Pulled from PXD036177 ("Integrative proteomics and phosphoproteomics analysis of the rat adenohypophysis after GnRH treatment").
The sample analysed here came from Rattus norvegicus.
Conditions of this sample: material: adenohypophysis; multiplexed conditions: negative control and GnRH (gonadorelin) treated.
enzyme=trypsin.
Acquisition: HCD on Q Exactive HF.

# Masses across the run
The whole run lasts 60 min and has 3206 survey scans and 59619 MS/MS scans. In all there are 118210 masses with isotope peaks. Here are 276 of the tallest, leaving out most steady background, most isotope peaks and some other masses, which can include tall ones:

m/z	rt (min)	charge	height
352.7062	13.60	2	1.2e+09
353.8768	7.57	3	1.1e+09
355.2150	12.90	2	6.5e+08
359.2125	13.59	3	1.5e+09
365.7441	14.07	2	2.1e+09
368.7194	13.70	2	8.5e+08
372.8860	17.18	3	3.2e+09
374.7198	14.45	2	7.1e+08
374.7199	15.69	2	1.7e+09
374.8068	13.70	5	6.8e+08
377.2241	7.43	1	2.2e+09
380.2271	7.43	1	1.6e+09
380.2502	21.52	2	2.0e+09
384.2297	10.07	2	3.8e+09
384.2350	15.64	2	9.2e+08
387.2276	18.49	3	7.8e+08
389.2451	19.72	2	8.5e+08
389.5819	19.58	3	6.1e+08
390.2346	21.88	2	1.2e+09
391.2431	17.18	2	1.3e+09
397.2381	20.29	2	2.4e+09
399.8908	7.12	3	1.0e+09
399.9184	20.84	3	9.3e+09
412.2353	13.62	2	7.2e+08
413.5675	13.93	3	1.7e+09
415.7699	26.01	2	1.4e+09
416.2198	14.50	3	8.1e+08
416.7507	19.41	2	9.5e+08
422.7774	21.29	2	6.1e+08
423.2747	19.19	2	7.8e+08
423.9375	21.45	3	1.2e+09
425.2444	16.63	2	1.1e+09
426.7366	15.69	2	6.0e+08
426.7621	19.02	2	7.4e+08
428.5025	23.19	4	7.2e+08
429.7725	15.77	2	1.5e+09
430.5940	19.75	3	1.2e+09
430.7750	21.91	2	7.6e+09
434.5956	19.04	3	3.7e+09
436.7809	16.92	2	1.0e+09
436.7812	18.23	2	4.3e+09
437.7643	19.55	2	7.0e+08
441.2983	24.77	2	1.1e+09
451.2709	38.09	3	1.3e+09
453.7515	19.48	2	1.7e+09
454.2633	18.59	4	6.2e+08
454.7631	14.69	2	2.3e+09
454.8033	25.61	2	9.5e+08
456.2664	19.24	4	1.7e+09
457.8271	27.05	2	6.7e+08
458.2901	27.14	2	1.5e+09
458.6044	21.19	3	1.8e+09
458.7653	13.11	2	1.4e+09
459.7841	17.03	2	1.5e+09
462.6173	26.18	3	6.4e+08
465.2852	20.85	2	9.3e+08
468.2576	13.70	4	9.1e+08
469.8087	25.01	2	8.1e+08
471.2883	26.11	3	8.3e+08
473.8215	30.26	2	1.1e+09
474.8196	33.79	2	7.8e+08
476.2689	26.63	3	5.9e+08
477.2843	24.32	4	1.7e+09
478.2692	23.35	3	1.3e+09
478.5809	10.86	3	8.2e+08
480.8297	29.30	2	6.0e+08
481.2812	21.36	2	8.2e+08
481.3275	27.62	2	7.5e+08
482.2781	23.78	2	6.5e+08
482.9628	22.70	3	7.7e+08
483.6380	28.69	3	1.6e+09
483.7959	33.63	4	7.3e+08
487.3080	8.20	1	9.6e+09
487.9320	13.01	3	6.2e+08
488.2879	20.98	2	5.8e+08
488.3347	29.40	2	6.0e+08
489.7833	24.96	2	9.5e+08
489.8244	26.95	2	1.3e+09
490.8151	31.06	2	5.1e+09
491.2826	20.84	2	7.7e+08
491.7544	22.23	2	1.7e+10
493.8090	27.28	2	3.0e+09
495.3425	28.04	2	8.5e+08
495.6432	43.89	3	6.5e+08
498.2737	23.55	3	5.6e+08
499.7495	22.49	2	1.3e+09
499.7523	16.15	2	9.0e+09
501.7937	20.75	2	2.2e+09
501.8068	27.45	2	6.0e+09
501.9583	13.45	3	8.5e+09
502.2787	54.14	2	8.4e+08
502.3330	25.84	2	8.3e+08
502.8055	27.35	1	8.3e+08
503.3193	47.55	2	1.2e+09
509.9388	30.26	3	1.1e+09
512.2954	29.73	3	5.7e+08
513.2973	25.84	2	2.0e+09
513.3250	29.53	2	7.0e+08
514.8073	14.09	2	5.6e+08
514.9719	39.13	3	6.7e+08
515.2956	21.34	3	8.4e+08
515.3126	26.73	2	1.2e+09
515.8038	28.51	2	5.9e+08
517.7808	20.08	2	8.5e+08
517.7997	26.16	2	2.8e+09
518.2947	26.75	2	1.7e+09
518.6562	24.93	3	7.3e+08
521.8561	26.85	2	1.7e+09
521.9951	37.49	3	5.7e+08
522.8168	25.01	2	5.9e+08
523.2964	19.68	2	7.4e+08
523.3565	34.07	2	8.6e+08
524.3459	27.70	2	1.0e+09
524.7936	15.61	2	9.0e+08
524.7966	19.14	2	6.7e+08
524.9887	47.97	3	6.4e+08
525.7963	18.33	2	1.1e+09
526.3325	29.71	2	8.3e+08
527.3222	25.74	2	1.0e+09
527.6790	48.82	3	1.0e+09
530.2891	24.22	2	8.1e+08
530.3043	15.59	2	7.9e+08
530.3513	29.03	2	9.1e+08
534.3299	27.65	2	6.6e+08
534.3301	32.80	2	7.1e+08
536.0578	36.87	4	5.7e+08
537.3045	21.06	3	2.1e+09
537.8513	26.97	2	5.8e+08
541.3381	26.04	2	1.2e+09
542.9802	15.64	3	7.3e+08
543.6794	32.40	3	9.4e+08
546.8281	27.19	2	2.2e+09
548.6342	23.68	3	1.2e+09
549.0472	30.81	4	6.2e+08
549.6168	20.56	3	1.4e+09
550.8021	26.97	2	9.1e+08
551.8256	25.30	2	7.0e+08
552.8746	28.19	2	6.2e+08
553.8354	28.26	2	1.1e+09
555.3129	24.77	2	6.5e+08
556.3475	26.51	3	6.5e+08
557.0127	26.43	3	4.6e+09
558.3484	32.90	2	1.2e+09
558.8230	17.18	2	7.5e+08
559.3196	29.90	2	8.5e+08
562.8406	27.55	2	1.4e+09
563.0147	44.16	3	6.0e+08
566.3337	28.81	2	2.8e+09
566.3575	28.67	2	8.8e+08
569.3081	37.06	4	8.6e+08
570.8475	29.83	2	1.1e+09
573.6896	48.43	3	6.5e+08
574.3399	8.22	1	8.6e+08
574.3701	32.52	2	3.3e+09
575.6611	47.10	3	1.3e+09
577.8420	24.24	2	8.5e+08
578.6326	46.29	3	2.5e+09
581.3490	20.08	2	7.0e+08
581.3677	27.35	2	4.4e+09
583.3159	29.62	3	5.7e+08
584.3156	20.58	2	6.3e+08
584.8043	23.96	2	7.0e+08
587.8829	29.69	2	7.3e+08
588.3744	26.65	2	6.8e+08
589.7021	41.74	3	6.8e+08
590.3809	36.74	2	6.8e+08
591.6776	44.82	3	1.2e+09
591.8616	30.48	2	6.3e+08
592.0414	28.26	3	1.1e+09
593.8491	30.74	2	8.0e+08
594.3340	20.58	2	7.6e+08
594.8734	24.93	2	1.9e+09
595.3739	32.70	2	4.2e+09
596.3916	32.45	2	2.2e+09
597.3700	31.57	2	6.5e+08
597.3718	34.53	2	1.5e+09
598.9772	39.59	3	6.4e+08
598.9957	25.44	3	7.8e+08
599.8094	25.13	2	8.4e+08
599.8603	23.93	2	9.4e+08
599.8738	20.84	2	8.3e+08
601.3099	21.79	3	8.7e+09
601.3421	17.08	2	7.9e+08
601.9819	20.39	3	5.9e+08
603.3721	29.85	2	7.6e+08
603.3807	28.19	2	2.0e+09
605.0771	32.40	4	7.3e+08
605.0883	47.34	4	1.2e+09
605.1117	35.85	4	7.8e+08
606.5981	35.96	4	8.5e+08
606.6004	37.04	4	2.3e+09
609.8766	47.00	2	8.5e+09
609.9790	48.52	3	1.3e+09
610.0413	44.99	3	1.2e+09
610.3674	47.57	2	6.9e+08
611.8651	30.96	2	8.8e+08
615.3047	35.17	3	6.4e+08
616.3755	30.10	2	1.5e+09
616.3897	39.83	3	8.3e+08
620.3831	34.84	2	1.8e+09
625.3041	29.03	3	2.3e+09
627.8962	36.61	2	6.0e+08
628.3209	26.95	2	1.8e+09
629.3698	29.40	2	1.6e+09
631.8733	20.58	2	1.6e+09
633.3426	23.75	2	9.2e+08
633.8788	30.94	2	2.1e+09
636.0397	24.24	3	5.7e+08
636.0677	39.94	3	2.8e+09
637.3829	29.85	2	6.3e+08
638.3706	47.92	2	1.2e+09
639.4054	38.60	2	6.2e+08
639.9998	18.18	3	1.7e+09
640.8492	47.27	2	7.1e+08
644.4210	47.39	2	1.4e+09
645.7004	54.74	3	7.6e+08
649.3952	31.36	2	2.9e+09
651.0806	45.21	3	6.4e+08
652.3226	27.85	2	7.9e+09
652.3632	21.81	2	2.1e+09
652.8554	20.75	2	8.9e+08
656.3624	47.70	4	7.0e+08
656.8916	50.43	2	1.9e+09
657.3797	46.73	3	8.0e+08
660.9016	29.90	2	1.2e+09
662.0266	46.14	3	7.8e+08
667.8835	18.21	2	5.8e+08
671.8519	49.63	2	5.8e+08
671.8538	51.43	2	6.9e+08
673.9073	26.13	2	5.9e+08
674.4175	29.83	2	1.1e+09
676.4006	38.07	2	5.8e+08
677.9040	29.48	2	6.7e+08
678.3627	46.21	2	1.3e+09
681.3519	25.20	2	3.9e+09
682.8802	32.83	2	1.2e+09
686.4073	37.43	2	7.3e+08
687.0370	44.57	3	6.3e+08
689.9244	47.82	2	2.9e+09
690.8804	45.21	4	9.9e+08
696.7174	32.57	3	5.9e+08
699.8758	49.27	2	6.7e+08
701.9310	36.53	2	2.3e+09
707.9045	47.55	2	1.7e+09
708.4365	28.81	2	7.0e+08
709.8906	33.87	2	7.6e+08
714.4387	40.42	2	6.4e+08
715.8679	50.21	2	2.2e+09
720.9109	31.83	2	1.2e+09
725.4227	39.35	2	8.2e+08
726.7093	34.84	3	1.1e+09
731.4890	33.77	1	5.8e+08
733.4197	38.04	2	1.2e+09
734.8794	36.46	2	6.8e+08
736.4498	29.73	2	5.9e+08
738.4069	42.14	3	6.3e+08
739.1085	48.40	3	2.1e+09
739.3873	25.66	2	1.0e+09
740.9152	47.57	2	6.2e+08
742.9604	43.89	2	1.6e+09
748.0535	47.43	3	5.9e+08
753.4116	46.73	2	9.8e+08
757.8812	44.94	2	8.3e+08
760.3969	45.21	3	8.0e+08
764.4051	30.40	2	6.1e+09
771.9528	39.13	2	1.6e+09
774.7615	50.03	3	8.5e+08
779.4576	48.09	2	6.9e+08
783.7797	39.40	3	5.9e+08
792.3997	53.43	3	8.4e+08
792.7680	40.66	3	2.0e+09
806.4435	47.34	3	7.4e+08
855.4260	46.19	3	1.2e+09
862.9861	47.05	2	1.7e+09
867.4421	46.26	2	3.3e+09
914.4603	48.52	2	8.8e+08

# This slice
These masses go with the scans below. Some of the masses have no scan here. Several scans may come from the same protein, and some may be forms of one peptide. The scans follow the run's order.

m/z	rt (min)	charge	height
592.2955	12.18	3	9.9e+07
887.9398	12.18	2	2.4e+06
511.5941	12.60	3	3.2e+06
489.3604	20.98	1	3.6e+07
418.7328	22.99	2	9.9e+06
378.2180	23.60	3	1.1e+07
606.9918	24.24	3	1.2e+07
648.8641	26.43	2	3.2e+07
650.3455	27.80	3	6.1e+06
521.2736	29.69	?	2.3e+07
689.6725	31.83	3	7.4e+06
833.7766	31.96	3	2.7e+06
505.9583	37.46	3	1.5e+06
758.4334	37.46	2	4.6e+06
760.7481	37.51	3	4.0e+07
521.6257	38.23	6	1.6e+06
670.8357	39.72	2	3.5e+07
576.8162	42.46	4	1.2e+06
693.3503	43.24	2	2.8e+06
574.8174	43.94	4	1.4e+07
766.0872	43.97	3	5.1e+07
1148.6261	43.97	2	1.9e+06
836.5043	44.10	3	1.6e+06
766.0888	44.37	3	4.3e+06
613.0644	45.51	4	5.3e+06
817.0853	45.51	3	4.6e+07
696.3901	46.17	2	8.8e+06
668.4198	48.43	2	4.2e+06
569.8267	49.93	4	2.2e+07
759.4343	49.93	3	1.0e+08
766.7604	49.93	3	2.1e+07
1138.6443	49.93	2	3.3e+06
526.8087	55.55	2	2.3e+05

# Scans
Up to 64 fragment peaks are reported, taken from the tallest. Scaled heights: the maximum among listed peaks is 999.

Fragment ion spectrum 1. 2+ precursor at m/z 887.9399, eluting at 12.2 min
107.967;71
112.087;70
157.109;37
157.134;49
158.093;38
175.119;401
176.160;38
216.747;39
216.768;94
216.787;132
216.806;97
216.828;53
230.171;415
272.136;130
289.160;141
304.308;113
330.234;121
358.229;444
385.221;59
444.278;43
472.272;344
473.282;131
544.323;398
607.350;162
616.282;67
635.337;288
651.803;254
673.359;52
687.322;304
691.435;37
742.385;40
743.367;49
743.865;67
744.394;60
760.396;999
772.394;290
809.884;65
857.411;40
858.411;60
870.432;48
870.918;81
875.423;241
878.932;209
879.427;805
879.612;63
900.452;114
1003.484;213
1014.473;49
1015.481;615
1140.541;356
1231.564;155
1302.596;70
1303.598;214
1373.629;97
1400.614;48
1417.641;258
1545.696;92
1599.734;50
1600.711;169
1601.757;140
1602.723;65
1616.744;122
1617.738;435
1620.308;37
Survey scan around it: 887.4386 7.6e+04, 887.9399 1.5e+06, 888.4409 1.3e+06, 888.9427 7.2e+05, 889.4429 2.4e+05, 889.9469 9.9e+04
Top hit: (tmt)-QNYHQDSEAAINR - almost certain
Source protein: Ferritin heavy chain (Fth1, P19132)
Assignments: imm(R-NH3) at 112.087, y1-H2O at 157.109, y1-NH3 at 158.093, y1 at 175.119, cleaved tag at 230.171, y2-NH3 at 272.136, y2 at 289.160, a1 at 330.234, b1 at 358.229, y3-NH3 at 385.221, a2 at 444.278, b2 at 472.272, y4 at 473.282, y5 at 544.323, a3 at 607.350, b8++ at 616.282, b3 at 635.337, b9++ at 651.803, y6 at 673.359, b10++ at 687.322, y7-H2O at 742.385, y7-NH3 at 743.367, b11++ at 743.865, y7 at 760.396, b4 at 772.394, y8-H2O at 857.411, y8 at 875.423, parent-H2O++ at 878.932, parent-NH3++ at 879.427, b5 at 900.452, y9 at 1003.484, b6 at 1015.481, y10 at 1140.541, b8 at 1231.564, b9 at 1302.596, y11 at 1303.598, b10 at 1373.629, y12-NH3 at 1400.614, y12 at 1417.641

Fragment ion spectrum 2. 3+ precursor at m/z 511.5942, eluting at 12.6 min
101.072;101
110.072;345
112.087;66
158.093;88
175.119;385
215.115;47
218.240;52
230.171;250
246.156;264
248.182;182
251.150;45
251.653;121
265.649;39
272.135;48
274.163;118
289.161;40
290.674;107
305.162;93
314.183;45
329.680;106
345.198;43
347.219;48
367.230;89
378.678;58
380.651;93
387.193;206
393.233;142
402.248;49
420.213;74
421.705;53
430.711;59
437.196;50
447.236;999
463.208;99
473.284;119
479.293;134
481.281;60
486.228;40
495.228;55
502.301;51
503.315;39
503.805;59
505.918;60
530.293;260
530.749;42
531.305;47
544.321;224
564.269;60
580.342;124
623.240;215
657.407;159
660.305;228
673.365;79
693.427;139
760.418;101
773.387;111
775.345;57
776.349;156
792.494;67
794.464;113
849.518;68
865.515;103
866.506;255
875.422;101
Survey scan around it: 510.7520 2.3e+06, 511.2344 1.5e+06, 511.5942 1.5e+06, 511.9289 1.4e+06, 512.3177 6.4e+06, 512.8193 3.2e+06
Compared with scan 1, this peptide measures about 242.10 Da lighter. The peaks in common include scan 1's y1, y2, y4, y5, y6 and y8. Moved by the same mass, divided by the ion's charge: that scan's b3 to 393.233 (b1 here), b4 to 530.293 (b2 here), b6 to 773.387 (b4 here), b8++ to 495.228 (b6++ here), b9++ to 530.749 (b7++ here).
Top hit: (tmt)-YHQDSEAAINR - almost certain
Source protein: Ferritin heavy chain (Fth1, P19132)
Assignments: imm(Q) at 101.072, imm(H) at 110.072, imm(R-NH3) at 112.087, y1-NH3 at 158.093, y1 at 175.119, cleaved tag at 230.171, b2++ at 265.649, y2-NH3 at 272.135, y2 at 289.161, b3++ at 329.680, b4-NH3++ at 378.678, b4++ at 387.193, b1 at 393.233, y3 at 402.248, b5-H2O++ at 421.705, b5++ at 430.711, y4 at 473.284, b6-H2O++ at 486.228, b6++ at 495.228, a2 at 502.301, parent-NH3+++ at 505.918, b2 at 530.293, b7++ at 530.749, y5 at 544.321, y6 at 673.365, b4 at 773.387, y8 at 875.422

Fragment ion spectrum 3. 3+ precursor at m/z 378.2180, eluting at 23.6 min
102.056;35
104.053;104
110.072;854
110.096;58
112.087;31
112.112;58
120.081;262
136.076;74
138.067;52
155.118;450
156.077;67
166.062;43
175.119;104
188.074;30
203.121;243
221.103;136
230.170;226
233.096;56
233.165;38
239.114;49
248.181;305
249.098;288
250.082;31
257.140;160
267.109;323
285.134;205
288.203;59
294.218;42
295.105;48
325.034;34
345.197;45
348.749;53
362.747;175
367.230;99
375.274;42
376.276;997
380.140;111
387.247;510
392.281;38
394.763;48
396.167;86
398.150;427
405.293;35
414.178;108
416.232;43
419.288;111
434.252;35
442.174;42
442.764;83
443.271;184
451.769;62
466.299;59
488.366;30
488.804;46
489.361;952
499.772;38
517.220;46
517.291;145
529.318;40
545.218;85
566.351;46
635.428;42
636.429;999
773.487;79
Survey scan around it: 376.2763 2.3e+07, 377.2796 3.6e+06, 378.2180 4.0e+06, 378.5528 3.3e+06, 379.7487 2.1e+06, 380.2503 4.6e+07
Top hit: VMEHFIK(tmt) - almost certain
Source protein: Endoplasmic reticulum chaperone BiP (Hspa5, P06761)
Assignments: imm(E) at 102.056, imm(M) at 104.053, imm(H) at 110.072, imm(F) at 120.081, a2 at 203.121, cleaved tag at 230.170, internal EH-CO at 239.114, internal EH-H2O at 249.098, internal HF-CO at 257.140, internal EH at 267.109, internal HF at 285.134, y6+++ at 345.197, y1 at 376.276, internal MEH-H2O at 380.140, y4++ at 387.247, internal EHF-H2O at 396.167, internal MEH at 398.150, internal EHF at 414.178, y5-H2O++ at 442.764, y5++ at 451.769, y2 at 489.361, y6++ at 517.291, internal MEHF at 545.218, y3 at 636.429, y4 at 773.487

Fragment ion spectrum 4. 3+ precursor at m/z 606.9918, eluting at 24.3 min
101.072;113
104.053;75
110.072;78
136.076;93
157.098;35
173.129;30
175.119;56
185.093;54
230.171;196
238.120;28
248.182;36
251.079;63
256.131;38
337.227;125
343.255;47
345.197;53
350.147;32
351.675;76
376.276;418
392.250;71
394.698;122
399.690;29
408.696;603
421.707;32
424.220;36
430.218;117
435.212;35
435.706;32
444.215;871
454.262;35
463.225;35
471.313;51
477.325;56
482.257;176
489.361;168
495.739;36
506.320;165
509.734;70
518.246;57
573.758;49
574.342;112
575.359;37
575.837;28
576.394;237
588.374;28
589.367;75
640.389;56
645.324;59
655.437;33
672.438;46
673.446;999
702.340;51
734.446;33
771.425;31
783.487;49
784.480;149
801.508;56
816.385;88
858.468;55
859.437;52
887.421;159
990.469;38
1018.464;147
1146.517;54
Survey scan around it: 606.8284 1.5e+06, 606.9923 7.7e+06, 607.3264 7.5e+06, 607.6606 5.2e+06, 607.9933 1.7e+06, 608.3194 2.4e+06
Top hit: (tmt)-DHYGNAMQPSIK(tmt) - almost certain
Source protein: Phytanoyl-CoA hydroxylase-interacting protein-like (Phyhipl, Q6AYN4)
Assignments: imm(Q) at 101.072, imm(M) at 104.053, imm(H) at 110.072, imm(Y) at 136.076, internal PS-CO at 157.098, internal PS at 185.093, cleaved tag at 230.171, y4++ at 337.227, b1 at 345.197, b4++ at 351.675, y1 at 376.276, y5-H2O++ at 392.250, b5-H2O++ at 399.690, b5++ at 408.696, b6-H2O++ at 435.212, b6-NH3++ at 435.706, b6++ at 444.215, a2 at 454.262, b2 at 482.257, y2 at 489.361, b7++ at 509.734, y3 at 576.394, b3 at 645.324, y4-H2O at 655.437, y4 at 673.446, b4 at 702.340, y5-H2O at 783.487, y5-NH3 at 784.480, y5 at 801.508, b5 at 816.385, b6 at 887.421, a7 at 990.469, b7 at 1018.464, b8 at 1146.517

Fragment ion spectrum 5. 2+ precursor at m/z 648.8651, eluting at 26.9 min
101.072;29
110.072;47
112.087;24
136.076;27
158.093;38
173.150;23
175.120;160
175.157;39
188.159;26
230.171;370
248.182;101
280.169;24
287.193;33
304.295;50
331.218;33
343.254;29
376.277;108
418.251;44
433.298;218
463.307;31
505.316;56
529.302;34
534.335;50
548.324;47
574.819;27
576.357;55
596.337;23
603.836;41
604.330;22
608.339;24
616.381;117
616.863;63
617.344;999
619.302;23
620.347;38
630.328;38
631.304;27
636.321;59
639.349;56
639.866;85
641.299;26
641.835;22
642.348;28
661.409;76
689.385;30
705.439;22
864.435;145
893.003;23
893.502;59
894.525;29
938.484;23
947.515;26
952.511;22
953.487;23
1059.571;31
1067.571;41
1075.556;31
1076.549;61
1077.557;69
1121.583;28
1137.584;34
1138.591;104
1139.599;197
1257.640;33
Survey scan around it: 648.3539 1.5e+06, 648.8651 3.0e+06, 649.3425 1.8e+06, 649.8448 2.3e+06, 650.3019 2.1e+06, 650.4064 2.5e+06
Top hit: (tmt)-TSW(diox)LDGK(tmt) - highly likely
Source protein: Peptidyl-prolyl cis-trans isomerase B (Ppib, P24368)
Assignments: cleaved tag at 230.171, b1 at 331.218, y1 at 376.277, b2 at 418.251, y2 at 433.298, y3 at 548.324, b3 at 636.321, parent-H2O++ at 639.866, y4 at 661.409, b5 at 864.435

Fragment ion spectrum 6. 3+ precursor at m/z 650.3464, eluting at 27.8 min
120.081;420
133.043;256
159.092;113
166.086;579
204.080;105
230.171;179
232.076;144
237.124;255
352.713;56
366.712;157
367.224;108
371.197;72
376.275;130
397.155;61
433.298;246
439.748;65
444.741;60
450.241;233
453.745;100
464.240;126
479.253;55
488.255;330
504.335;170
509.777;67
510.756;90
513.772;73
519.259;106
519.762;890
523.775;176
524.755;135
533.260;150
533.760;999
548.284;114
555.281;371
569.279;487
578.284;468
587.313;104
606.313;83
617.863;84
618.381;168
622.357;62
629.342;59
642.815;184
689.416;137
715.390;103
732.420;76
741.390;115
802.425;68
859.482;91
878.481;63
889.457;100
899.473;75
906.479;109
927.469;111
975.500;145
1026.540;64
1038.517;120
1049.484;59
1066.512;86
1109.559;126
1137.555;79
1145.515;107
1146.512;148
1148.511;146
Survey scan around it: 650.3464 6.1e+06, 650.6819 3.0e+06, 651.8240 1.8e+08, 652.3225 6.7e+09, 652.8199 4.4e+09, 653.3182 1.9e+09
Top hit: (tmt)-HYGPGWVSM(ox)ANAGK(tmt) - almost certain
Source protein: Peptidyl-prolyl cis-trans isomerase B (Ppib, P24368)
Assignments: imm(W) at 159.092, cleaved tag at 230.171, b5++ at 371.197, y1 at 376.275, y2 at 433.298, b6++ at 464.240, y3 at 504.335, b7++ at 513.772, b8-H2O++ at 548.284, b3 at 587.313, y4 at 618.381, y5 at 689.416, b5 at 741.390, y7-CH4SO at 859.482, a6 at 899.473, b6 at 927.469, b7 at 1026.540

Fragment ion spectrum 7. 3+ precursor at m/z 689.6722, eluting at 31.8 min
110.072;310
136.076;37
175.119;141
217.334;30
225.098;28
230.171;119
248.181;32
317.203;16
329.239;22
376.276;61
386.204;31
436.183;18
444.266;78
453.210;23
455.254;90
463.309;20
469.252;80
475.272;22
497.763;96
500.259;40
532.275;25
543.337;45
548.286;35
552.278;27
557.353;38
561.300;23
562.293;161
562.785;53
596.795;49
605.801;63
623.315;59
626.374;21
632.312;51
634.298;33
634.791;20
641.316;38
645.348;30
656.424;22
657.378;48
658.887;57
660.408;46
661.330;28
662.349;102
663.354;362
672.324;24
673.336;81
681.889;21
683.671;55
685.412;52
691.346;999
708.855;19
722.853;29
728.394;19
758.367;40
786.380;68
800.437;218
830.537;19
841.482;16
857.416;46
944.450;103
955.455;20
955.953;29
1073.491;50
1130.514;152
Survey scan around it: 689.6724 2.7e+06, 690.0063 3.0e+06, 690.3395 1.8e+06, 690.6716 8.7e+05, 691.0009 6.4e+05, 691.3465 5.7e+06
Top hit: (tmt)-VDLQDHGESAYAVYDR - almost certain
Source protein: Tenascin (Tnc, A0A8I6ARC1)
Assignments: imm(H) at 110.072, imm(Y) at 136.076, y1 at 175.119, cleaved tag at 230.171, b1 at 329.239, y3-NH3 at 436.183, b2 at 444.266, y3 at 453.210, b6++ at 469.252, b7++ at 497.763, y4 at 552.278, b3 at 557.353, b9-H2O++ at 596.795, b9++ at 605.801, y5 at 623.315, b10-H2O++ at 632.312, b10++ at 641.316, parent-H2O+++ at 683.671, b4 at 685.412, b11++ at 722.853, b12++ at 758.367, y6 at 786.380, b5 at 800.437, y7 at 857.416, y8 at 944.450, y9 at 1073.491, y10 at 1130.514

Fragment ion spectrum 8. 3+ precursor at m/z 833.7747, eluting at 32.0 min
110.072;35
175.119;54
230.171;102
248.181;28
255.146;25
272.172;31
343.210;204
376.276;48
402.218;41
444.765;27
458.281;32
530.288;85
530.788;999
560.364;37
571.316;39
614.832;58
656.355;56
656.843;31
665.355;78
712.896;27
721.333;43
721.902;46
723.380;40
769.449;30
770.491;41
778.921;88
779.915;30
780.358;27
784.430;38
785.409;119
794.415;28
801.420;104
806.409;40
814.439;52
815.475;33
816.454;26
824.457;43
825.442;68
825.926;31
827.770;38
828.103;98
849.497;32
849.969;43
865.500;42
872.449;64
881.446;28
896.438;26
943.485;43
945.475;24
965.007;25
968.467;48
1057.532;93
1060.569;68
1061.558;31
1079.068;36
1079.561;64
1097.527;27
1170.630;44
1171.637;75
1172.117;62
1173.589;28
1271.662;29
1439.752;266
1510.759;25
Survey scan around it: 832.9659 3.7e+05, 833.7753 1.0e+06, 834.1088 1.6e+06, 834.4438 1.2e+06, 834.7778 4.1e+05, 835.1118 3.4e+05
Top hit: (tmt)-GDK(tmt)EGDPATINAATEIDAPR - almost certain
Source protein: Tenascin (Tnc, A0A8I6ARC1)
Assignments: y1 at 175.119, cleaved tag at 230.171, y2-NH3 at 255.146, y2 at 272.172, y3 at 343.210, b2 at 402.218, b4++ at 444.765, b6++ at 530.788, y5 at 571.316, b8++ at 614.832, b9-H2O++ at 656.355, b9-NH3++ at 656.843, b9++ at 665.355, b10-H2O++ at 712.896, b10++ at 721.902, b11++ at 778.921, y7 at 801.420, y16++ at 806.409, b12++ at 814.439, parent-H2O+++ at 827.770, parent-NH3+++ at 828.103, b13++ at 849.969, y8 at 872.449, y9 at 943.485, b15++ at 965.007, y10 at 1057.532, b6 at 1060.569, b17++ at 1079.068, b17++ iso1 at 1079.561, y12 at 1271.662, y14 at 1439.752

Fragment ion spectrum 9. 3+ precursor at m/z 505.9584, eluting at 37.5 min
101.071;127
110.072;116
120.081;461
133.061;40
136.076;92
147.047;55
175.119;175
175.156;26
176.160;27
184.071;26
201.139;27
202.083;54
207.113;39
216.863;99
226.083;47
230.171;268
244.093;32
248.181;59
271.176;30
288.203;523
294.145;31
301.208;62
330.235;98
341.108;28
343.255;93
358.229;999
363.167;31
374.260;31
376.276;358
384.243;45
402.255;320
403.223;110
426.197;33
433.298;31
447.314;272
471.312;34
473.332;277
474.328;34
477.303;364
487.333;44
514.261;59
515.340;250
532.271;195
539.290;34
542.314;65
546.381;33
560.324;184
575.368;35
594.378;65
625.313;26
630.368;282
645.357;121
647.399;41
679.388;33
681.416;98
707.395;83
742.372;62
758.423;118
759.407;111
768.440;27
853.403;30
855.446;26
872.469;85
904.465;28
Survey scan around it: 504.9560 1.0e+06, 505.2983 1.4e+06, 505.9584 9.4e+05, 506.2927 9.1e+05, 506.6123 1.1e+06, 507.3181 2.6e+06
Top hit: (tmt)-AGTTFQSFAK(tmt) - almost certain
Source protein: Deoxyribonuclease-2-alpha (Dnase2, Q9QZK8)
Assignments: imm(Q) at 101.071, imm(F) at 120.081, cleaved tag at 230.171, b1 at 301.208, a2 at 330.235, b2 at 358.229, internal FQS at 363.167, y1 at 376.276, y2 at 447.314, b4-H2O at 542.314, b4 at 560.324, y3 at 594.378, y4 at 681.416, b5 at 707.395, b7-H2O at 904.465
Likely also present: (tmt)-ATIDQNLEDLR, charge 3, m/z 506.28; its peaks: y1 at 175.119, y2 at 288.203, b2 at 402.255, b3 at 515.340, y4 at 532.271, b4 at 630.368, y5 at 645.357, b5 at 758.423, b6 at 872.469

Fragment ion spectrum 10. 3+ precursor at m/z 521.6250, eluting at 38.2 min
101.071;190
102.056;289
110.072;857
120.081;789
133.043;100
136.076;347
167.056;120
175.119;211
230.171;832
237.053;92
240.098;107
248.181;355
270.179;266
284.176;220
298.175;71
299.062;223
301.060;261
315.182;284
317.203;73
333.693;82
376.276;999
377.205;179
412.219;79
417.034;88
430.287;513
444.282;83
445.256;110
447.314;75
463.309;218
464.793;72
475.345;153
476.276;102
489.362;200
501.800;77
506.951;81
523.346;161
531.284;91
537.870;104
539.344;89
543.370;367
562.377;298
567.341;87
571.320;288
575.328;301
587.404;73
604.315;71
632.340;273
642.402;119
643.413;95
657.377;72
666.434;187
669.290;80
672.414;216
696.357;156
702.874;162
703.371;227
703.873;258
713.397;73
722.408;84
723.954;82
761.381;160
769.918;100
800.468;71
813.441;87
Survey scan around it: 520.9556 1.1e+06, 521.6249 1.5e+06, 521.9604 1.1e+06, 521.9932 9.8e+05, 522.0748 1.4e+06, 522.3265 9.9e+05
Top hit: (tmt)-SLLEQETENLR as its M+2 isotope - highly likely
Source protein: RB1-inducible coiled-coil protein 1 (Rb1cc1, D3ZHK4)
Assignments: imm(Q) at 101.071, imm(E) at 102.056, y1 at 175.119, cleaved tag at 230.171, b1 at 317.203, b2 at 430.287, y4 at 531.284, b3 at 543.370, y5 at 632.340, b4 at 672.414, y6 at 761.381, b5 at 800.468

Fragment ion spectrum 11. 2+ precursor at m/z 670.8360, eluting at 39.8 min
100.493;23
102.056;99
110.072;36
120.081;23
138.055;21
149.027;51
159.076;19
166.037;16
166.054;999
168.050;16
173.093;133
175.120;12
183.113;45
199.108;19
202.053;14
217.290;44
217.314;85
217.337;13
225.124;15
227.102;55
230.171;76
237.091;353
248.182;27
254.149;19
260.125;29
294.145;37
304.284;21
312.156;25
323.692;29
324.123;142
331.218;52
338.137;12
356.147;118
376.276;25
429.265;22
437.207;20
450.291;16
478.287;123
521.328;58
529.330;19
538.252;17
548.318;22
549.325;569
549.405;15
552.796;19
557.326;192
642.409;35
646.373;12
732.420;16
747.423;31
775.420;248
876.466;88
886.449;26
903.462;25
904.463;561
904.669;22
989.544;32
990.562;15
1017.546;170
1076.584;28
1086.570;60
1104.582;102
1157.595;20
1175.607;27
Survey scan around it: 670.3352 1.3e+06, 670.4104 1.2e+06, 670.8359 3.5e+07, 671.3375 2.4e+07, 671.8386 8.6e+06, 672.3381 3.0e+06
Top hit: (tmt)-TFAPEEISAM(ox) - almost certain
Source protein: Endoplasmic reticulum chaperone BiP (Hspa5, P06761)
Assignments: imm(E) at 102.056, imm(F) at 120.081, internal SA at 159.076, y1 at 166.054, y2-CH4SO at 173.093, internal PE-CO at 199.108, internal PE at 227.102, cleaved tag at 230.171, y2 at 237.091, y3-CH4SO at 260.125, y3 at 324.123, b1 at 331.218, internal PEE-H2O at 338.137, internal PEE at 356.147, y4 at 437.207, a2 at 450.291, b2 at 478.287, a3 at 521.328, b3 at 549.325, b4 at 646.373, a5 at 747.423, b5 at 775.420, a6 at 876.466, b6-H2O at 886.449, b6 at 904.463, b7 at 1017.546, a8 at 1076.584, b8-H2O at 1086.570, b8 at 1104.582, b9-H2O at 1157.595, b9 at 1175.607

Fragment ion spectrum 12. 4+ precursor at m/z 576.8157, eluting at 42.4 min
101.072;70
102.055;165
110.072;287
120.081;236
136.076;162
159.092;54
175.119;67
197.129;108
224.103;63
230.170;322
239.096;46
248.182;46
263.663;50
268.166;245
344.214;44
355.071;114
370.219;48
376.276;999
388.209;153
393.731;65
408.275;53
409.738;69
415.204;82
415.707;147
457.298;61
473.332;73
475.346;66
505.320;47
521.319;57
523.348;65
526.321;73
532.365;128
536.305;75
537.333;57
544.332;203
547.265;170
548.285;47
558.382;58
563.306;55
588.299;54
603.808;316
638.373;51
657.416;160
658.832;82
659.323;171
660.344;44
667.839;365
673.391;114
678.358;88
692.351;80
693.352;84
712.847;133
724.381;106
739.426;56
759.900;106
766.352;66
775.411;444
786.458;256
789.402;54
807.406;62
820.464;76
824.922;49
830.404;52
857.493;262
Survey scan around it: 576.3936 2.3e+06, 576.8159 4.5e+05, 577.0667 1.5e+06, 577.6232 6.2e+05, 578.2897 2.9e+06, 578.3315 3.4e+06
Top hit: (tmt)-NLSLEAIQLC(cam)DRDGNK(tmt) - almost certain
Source protein: Phytanoyl-CoA hydroxylase-interacting protein-like (Phyhipl, Q6AYN4)
Assignments: imm(Q) at 101.072, imm(E) at 102.055, cleaved tag at 230.170, b1 at 344.214, y1 at 376.276, y5++ at 409.738, b2 at 457.298, b3-H2O at 526.321, b3 at 544.332, y7++ at 547.265, y8++ at 603.808, b4 at 657.416, y9-H2O++ at 658.832, y9-NH3++ at 659.323, y9++ at 667.839, y10++ at 724.381, y11++ at 759.900, b5 at 786.458, b6 at 857.493

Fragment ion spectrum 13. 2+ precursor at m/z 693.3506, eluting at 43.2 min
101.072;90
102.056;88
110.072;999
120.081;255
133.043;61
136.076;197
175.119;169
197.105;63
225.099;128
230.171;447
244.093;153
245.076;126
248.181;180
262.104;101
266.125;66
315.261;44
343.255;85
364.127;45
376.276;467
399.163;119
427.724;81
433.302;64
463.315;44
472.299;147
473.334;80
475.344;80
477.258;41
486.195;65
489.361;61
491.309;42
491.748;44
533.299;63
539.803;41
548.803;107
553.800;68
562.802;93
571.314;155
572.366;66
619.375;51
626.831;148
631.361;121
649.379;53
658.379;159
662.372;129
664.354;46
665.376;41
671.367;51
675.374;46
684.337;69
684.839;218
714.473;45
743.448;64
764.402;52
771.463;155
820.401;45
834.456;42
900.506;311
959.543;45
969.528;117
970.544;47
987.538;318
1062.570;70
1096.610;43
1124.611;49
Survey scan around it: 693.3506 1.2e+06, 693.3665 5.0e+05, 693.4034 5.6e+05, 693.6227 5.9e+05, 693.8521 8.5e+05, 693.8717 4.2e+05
Top hit: (tmt)-IEWLESHQD - almost certain
Source protein: Endoplasmic reticulum chaperone BiP (Hspa5, P06761)
Assignments: imm(Q) at 101.072, imm(E) at 102.056, imm(H) at 110.072, internal SH-CO at 197.105, internal SH at 225.099, cleaved tag at 230.171, y2-H2O at 244.093, y2-NH3 at 245.076, y2 at 262.104, internal HQ at 266.125, a1 at 315.261, b1 at 343.255, y3 at 399.163, b2 at 472.299, y4 at 486.195, b7-H2O++ at 553.800, b7++ at 562.802, b8++ at 626.831, b3 at 658.379, parent-NH3++ at 684.839, b4 at 771.463, b5 at 900.506, a6 at 959.543, b6-H2O at 969.528, b6 at 987.538

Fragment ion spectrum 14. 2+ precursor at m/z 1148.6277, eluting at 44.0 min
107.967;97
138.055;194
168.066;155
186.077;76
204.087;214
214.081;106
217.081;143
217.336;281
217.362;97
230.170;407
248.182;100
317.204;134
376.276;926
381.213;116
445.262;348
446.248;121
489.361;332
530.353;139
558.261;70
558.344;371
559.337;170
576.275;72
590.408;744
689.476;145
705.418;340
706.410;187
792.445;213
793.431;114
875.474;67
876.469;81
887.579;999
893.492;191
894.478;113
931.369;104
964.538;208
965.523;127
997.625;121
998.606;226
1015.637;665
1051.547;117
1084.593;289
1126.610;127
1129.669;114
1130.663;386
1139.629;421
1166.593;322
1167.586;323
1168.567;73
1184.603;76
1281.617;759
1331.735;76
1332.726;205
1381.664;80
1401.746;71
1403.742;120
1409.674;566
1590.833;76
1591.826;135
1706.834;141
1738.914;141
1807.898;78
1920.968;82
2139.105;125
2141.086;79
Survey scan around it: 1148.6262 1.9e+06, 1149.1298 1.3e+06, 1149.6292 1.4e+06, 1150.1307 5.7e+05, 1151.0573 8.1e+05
Top hit: (tmt)-SQIFSTASDN(deam)QPTVTIK(tmt) - almost certain
Source protein: Endoplasmic reticulum chaperone BiP (Hspa5, P06761)
Assignments: cleaved tag at 230.170, b1 at 317.204, y1 at 376.276, b2 at 445.262, y2 at 489.361, a3 at 530.353, b3 at 558.344, y3 at 590.408, y4 at 689.476, b4 at 705.418, b5 at 792.445, b6-H2O at 875.474, b6-NH3 at 876.469, y6 at 887.579, b6 at 893.492, b7 at 964.538, y7-H2O at 997.625, y7-NH3 at 998.606, y7 at 1015.637, b8 at 1051.547, y8 at 1130.663, parent-H2O++ at 1139.629, b9 at 1166.593, b10 at 1281.617, y10 at 1332.726, y11 at 1403.742, b11 at 1409.674, y13 at 1591.826, b14 at 1706.834, y14 at 1738.914, b15 at 1807.898, b16 at 1920.968

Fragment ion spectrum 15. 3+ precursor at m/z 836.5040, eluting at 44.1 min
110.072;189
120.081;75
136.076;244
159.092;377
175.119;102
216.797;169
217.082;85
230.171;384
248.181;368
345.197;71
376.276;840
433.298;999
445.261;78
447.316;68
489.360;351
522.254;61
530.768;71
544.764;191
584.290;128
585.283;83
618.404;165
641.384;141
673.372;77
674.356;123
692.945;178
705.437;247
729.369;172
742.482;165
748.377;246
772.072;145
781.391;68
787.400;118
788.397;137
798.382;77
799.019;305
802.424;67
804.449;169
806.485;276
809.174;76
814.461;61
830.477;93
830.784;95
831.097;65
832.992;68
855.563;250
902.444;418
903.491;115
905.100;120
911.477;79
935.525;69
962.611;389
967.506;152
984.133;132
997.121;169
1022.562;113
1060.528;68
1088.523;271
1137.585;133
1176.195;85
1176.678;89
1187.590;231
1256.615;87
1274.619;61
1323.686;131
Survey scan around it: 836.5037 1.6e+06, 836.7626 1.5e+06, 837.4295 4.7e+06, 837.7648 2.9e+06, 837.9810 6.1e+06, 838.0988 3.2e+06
Top hit: (tmt)-DK(tmt)PLK(tmt)DVIIVDC(triox)GK(tmt) - highly likely
Source protein: Peptidyl-prolyl cis-trans isomerase B (Ppib, P24368)
Assignments: cleaved tag at 230.171, b1 at 345.197, y1 at 376.276, y2 at 433.298, y3 at 584.290, b6++ at 692.945, b7++ at 742.482, y5 at 798.382, b8++ at 799.019, b9++ at 855.563, b10++ at 905.100, y6 at 911.477, b11++ at 962.611

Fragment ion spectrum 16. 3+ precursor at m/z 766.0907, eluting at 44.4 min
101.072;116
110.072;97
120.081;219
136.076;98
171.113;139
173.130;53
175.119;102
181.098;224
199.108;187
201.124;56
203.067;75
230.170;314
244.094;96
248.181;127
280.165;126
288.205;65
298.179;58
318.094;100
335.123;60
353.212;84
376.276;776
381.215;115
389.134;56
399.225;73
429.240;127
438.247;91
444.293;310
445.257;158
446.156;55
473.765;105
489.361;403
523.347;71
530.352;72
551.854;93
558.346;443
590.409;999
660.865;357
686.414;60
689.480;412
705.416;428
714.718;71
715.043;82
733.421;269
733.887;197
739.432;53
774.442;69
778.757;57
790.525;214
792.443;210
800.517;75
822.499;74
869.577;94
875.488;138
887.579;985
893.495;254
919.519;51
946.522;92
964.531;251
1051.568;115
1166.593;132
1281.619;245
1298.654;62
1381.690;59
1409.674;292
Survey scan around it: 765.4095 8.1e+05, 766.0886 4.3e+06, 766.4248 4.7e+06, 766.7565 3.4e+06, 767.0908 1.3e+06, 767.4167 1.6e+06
Same neutral mass as scan 14, in a different charge state and at about the same time. Recurring here: that scan's b9, b10, b11, y1, y2, y3, y4 and y6.
Top hit: (tmt)-SQIFSTASDN(deam)QPTVTIK(tmt) - highly likely
Source protein: Endoplasmic reticulum chaperone BiP (Hspa5, P06761)
Assignments: imm(Q) at 101.072, imm(F) at 120.081, internal PT-CO at 171.113, internal TV-CO at 173.130, internal PT-H2O at 181.098, internal PT at 199.108, internal TV at 201.124, internal SD at 203.067, cleaved tag at 230.170, internal N(deam)Q at 244.094, internal PTV-H2O at 280.165, internal PTV at 298.179, internal SDN(deam) at 318.094, y1 at 376.276, internal ASDN(deam) at 389.134, internal PTVT at 399.225, y6++ at 444.293, b2 at 445.257, internal SDN(deam)Q at 446.156, y2 at 489.361, a3 at 530.352, b3 at 558.346, y3 at 590.409, y4 at 689.480, b4 at 705.416, b5-H2O at 774.442, y5 at 790.525, b5 at 792.443, b6-H2O at 875.488, y6 at 887.579, b6 at 893.495, b7-H2O at 946.522, b7 at 964.531, b8 at 1051.568, b9 at 1166.593, b10 at 1281.619, a11 at 1381.690, b11 at 1409.674

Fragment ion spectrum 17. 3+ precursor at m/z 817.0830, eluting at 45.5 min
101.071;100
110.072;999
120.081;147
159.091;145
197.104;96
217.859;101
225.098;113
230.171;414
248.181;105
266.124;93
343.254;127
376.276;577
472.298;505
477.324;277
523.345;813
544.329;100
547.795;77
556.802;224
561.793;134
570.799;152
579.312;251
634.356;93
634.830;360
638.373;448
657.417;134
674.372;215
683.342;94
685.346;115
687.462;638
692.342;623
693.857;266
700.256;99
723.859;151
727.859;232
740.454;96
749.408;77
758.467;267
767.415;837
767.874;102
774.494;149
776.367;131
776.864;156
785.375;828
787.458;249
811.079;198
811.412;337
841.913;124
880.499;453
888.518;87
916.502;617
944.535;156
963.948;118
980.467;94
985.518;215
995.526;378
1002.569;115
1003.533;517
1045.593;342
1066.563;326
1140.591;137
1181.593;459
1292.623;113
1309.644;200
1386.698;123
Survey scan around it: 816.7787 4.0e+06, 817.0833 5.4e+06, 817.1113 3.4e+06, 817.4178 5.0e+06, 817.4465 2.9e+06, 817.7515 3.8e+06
Top hit: (tmt)-IEW(ox)LESHQDADIEDFK(tmt) - highly likely
Source protein: Endoplasmic reticulum chaperone BiP (Hspa5, P06761)
Assignments: imm(Q) at 101.071, imm(H) at 110.072, imm(F) at 120.081, imm(W) at 159.091, internal SH-CO at 197.104, internal SH at 225.098, cleaved tag at 230.171, internal HQ at 266.124, b1 at 343.254, y1 at 376.276, b2 at 472.298, y2 at 523.345, b7-H2O++ at 561.793, b7++ at 570.799, b8++ at 634.830, y3 at 638.373, b3 at 674.372, b9-H2O++ at 683.342, b9++ at 692.342, y10++ at 723.859, b10++ at 727.859, y4-H2O at 749.408, y4 at 767.415, b11-H2O++ at 776.367, b11-NH3++ at 776.864, b11++ at 785.375, b4 at 787.458, parent-H2O+++ at 811.079, parent-NH3+++ at 811.412, b12++ at 841.913, y5 at 880.499, b5 at 916.502, b14++ at 963.948, y14-H2O++ at 980.467, b6-H2O at 985.518, y6 at 995.526, b6 at 1003.533, y7 at 1066.563, b7 at 1140.591, y8 at 1181.593, y9-NH3 at 1292.623, y9 at 1309.644

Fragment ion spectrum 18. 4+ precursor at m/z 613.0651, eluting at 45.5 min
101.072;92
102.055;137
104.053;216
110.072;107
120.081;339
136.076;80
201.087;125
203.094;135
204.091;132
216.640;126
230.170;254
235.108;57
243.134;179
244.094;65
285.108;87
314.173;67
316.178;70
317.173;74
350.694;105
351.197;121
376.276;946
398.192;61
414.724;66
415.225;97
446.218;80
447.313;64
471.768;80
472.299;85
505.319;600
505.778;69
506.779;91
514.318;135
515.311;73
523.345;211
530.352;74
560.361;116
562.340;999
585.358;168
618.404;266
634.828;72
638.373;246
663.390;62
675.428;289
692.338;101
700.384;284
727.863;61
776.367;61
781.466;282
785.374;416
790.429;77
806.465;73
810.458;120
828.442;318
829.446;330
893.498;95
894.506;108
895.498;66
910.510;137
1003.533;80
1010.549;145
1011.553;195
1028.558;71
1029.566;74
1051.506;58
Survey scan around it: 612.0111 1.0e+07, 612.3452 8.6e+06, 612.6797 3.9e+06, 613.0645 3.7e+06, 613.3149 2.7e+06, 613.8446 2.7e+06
Same neutral mass as scan 17, in a different charge state and at about the same time. The peaks in common include scan 17's b6, b8++, b9++, b10++, b11++, y1, y2 and y3.
Top hit: (tmt)-IEW(ox)LESHQDADIEDFK(tmt) - more likely than not
Source protein: Endoplasmic reticulum chaperone BiP (Hspa5, P06761), if the peptide is right
Assignments: imm(Q) at 101.072, imm(E) at 102.055, imm(H) at 110.072, imm(F) at 120.081, cleaved tag at 230.170, y1 at 376.276, b2 at 472.299, y2 at 523.345, b8++ at 634.828, y3 at 638.373, b9++ at 692.338, b10++ at 727.863, b11-H2O++ at 776.367, b11++ at 785.374, b6 at 1003.533

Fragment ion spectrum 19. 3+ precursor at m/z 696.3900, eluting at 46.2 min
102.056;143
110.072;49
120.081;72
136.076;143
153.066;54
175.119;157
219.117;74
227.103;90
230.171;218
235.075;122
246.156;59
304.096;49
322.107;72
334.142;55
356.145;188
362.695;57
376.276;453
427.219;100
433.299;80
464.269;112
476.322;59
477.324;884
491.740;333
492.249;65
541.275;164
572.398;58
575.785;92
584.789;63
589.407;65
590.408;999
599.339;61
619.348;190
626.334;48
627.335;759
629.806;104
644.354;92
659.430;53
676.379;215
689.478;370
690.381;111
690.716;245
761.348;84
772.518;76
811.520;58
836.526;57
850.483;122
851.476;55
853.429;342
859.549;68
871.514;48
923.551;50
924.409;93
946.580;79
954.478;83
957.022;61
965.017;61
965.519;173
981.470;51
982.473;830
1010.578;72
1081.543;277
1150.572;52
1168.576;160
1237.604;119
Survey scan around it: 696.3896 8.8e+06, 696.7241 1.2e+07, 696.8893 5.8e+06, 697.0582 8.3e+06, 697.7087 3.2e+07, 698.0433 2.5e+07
Top hit: no confident match

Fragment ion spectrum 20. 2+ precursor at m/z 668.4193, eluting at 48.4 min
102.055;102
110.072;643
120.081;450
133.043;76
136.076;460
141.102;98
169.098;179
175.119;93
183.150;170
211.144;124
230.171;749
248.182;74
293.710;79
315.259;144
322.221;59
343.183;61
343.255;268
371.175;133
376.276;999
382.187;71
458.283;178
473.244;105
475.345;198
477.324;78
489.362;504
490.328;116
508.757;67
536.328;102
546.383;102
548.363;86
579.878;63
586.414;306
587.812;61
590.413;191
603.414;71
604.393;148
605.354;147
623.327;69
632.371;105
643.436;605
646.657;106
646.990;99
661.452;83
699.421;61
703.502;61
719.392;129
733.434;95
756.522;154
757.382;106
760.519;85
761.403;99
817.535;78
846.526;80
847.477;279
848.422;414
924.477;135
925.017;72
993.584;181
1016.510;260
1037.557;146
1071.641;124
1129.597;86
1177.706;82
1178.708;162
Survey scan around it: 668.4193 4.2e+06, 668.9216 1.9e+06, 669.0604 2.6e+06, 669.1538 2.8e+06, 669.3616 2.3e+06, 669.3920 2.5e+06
Top hit: (tmt)-IFLQ(deam)DIK(tmt) - almost certain
Source protein: Ferritin heavy chain (Fth1, P19132)
Assignments: imm(F) at 120.081, cleaved tag at 230.171, a1 at 315.259, b1 at 343.255, y1 at 376.276, y2 at 489.362, b2 at 490.328, b3 at 603.414, y3 at 604.393, y4 at 733.434, y5 at 846.526, b5 at 847.477, y6 at 993.584

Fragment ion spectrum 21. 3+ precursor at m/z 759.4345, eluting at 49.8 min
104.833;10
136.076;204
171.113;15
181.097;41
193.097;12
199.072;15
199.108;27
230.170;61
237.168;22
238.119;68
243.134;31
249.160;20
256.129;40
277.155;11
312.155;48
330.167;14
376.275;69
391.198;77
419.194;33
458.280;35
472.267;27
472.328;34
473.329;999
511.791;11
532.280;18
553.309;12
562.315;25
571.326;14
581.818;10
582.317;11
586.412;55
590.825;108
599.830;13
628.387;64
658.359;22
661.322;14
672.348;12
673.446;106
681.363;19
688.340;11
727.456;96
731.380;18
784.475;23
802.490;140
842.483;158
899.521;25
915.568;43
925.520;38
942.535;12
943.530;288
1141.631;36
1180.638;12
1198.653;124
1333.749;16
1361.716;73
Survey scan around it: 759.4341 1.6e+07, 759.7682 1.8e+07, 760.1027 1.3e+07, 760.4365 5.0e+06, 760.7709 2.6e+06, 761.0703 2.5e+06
Top hit: (tmt)-LDGLVDTPTGYIESLPK(tmt) - almost certain
Source protein: Nucleosome assembly protein 1-like 1 (Nap1l1, Q9Z2G8)
Assignments: imm(Y) at 136.076, internal GL at 171.113, internal TP-H2O at 181.097, internal TP at 199.108, cleaved tag at 230.170, y2++ at 237.168, internal PTG-H2O at 238.119, internal IE at 243.134, internal YI-CO at 249.160, internal PTG at 256.129, internal YI at 277.155, internal IES-H2O at 312.155, internal IES at 330.167, y1 at 376.275, internal PTGY at 419.194, b2 at 458.280, y2 at 473.329, internal PTGYI at 532.280, y3 at 586.412, b4 at 628.387, internal PTGYIE at 661.322, y4 at 673.446, b5 at 727.456, y5-H2O at 784.475, y5 at 802.490, b6 at 842.483, y6 at 915.568, b7-H2O at 925.520, b7 at 943.530, b9 at 1141.631, b10-H2O at 1180.638, b10 at 1198.653, y10 at 1333.749, b11 at 1361.716

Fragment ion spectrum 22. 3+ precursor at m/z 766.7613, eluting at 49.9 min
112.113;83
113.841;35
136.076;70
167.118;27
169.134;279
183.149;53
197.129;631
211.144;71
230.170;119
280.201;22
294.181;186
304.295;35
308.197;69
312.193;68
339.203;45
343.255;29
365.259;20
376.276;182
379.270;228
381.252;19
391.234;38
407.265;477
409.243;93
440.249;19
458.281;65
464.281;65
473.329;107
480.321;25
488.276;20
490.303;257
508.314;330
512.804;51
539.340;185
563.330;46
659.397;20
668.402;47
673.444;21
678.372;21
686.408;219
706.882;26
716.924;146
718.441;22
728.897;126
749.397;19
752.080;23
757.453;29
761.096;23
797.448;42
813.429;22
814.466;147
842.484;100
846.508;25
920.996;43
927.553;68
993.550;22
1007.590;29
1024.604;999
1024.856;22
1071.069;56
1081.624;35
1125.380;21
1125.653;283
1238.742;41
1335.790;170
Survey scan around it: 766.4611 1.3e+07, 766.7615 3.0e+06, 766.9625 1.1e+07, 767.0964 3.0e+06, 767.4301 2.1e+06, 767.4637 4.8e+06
Top hit: (tmt)-LDGLVDTPTGYIESLPK(tmt) with a sodium ion in place of a proton (+21.982 Da) (unlocalised) - about even
Source protein: Nucleosome assembly protein 1-like 1 (Nap1l1, Q9Z2G8), if the peptide is right
Assignments: imm(Y) at 136.076, cleaved tag at 230.170, b1 at 343.255, y1 at 376.276, b2 at 458.281, y2 at 473.329, y4 at 673.444, y10++ at 678.372, y11++ at 728.897, b6 at 842.484, y15++ at 920.996

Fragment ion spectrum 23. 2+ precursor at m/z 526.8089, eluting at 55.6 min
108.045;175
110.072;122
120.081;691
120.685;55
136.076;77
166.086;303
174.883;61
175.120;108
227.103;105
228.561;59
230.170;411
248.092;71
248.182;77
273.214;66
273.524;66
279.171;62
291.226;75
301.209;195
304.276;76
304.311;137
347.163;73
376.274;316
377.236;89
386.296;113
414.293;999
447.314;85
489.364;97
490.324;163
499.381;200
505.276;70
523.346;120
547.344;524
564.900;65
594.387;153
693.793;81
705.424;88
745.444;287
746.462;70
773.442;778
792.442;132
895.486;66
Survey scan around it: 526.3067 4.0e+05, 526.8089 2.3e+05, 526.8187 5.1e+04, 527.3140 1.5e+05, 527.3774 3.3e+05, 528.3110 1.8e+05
Top hit: no reliable match

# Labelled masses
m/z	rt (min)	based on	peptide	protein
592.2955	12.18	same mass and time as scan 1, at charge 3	(tmt)-QNYHQDSEAAINR	Fth1
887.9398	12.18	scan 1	(tmt)-QNYHQDSEAAINR	Fth1
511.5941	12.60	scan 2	(tmt)-YHQDSEAAINR	Fth1
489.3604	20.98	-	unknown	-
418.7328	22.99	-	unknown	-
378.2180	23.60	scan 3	VMEHFIK(tmt)	Hspa5
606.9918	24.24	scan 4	(tmt)-DHYGNAMQPSIK(tmt)	Phyhipl
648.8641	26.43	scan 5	(tmt)-TSW(diox)LDGK(tmt)	Ppib
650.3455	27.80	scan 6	(tmt)-HYGPGWVSM(ox)ANAGK(tmt)	Ppib
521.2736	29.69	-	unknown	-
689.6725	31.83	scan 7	(tmt)-VDLQDHGESAYAVYDR	Tnc
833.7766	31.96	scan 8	(tmt)-GDK(tmt)EGDPATINAATEIDAPR	Tnc
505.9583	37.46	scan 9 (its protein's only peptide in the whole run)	(tmt)-AGTTFQSFAK(tmt)	Dnase2 (rests on one peptide)
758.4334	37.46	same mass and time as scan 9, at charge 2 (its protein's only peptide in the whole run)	(tmt)-AGTTFQSFAK(tmt)	Dnase2 (rests on one peptide)
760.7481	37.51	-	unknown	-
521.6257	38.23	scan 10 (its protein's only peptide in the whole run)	(tmt)-SLLEQETENLR as its M+2 isotope	Rb1cc1 (rests on one peptide)
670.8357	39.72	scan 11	(tmt)-TFAPEEISAM(ox)	Hspa5
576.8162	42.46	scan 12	(tmt)-NLSLEAIQLC(cam)DRDGNK(tmt)	Phyhipl
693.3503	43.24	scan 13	(tmt)-IEWLESHQD	Hspa5
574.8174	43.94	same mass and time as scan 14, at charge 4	(tmt)-SQIFSTASDN(deam)QPTVTIK(tmt)	Hspa5
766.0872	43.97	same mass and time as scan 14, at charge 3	(tmt)-SQIFSTASDN(deam)QPTVTIK(tmt)	Hspa5
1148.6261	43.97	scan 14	(tmt)-SQIFSTASDN(deam)QPTVTIK(tmt)	Hspa5
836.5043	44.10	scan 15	(tmt)-DK(tmt)PLK(tmt)DVIIVDC(triox)GK(tmt)	Ppib
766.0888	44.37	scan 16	(tmt)-SQIFSTASDN(deam)QPTVTIK(tmt)	Hspa5
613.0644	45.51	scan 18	(tmt)-IEW(ox)LESHQDADIEDFK(tmt) (uncertain)	Hspa5, if the peptide is right
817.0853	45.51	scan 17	(tmt)-IEW(ox)LESHQDADIEDFK(tmt)	Hspa5
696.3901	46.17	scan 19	unknown	-
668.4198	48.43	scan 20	(tmt)-IFLQ(deam)DIK(tmt)	Fth1
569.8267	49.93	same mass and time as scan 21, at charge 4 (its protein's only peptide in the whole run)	(tmt)-LDGLVDTPTGYIESLPK(tmt)	Nap1l1 (rests on one peptide)
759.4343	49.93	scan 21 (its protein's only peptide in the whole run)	(tmt)-LDGLVDTPTGYIESLPK(tmt)	Nap1l1 (rests on one peptide)
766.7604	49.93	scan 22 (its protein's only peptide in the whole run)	(tmt)-LDGLVDTPTGYIESLPK(tmt) with a sodium ion in place of a proton (+21.982 Da) (unlocalised) (only a guess)	Nap1l1, if the peptide is right (rests on one peptide)
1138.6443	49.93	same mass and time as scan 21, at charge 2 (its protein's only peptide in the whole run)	(tmt)-LDGLVDTPTGYIESLPK(tmt)	Nap1l1 (rests on one peptide)
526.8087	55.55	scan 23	unknown	-

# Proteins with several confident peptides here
- Scans 1, 2 and 20: 3 peptides of Ferritin heavy chain (Fth1, P19132). These scans cover residues 11-23 and 81-87 of its 182 residues.
- Scans 3, 11, 13, 14, 16 and 17: 5 peptides of Endoplasmic reticulum chaperone BiP (Hspa5, P06761). These scans cover residues 139-148, 262-268, 448-464 and 602-617 of its 654 residues. Scan 18 may belong here too.
- Scans 4 and 12: 2 peptides of Phytanoyl-CoA hydroxylase-interacting protein-like (Phyhipl, Q6AYN4). These scans cover residues 22-37 and 199-210 of its 375 residues.
- Scans 5, 6 and 15: 3 peptides of Peptidyl-prolyl cis-trans isomerase B (Ppib, P24368). These scans cover residues 132-145, 159-165 and 191-204 of its 216 residues.
- Scans 7 and 8: 2 peptides of Tenascin (Tnc, A0A8I6ARC1). These scans cover residues 970-989 and 2075-2090 of its 2202 residues.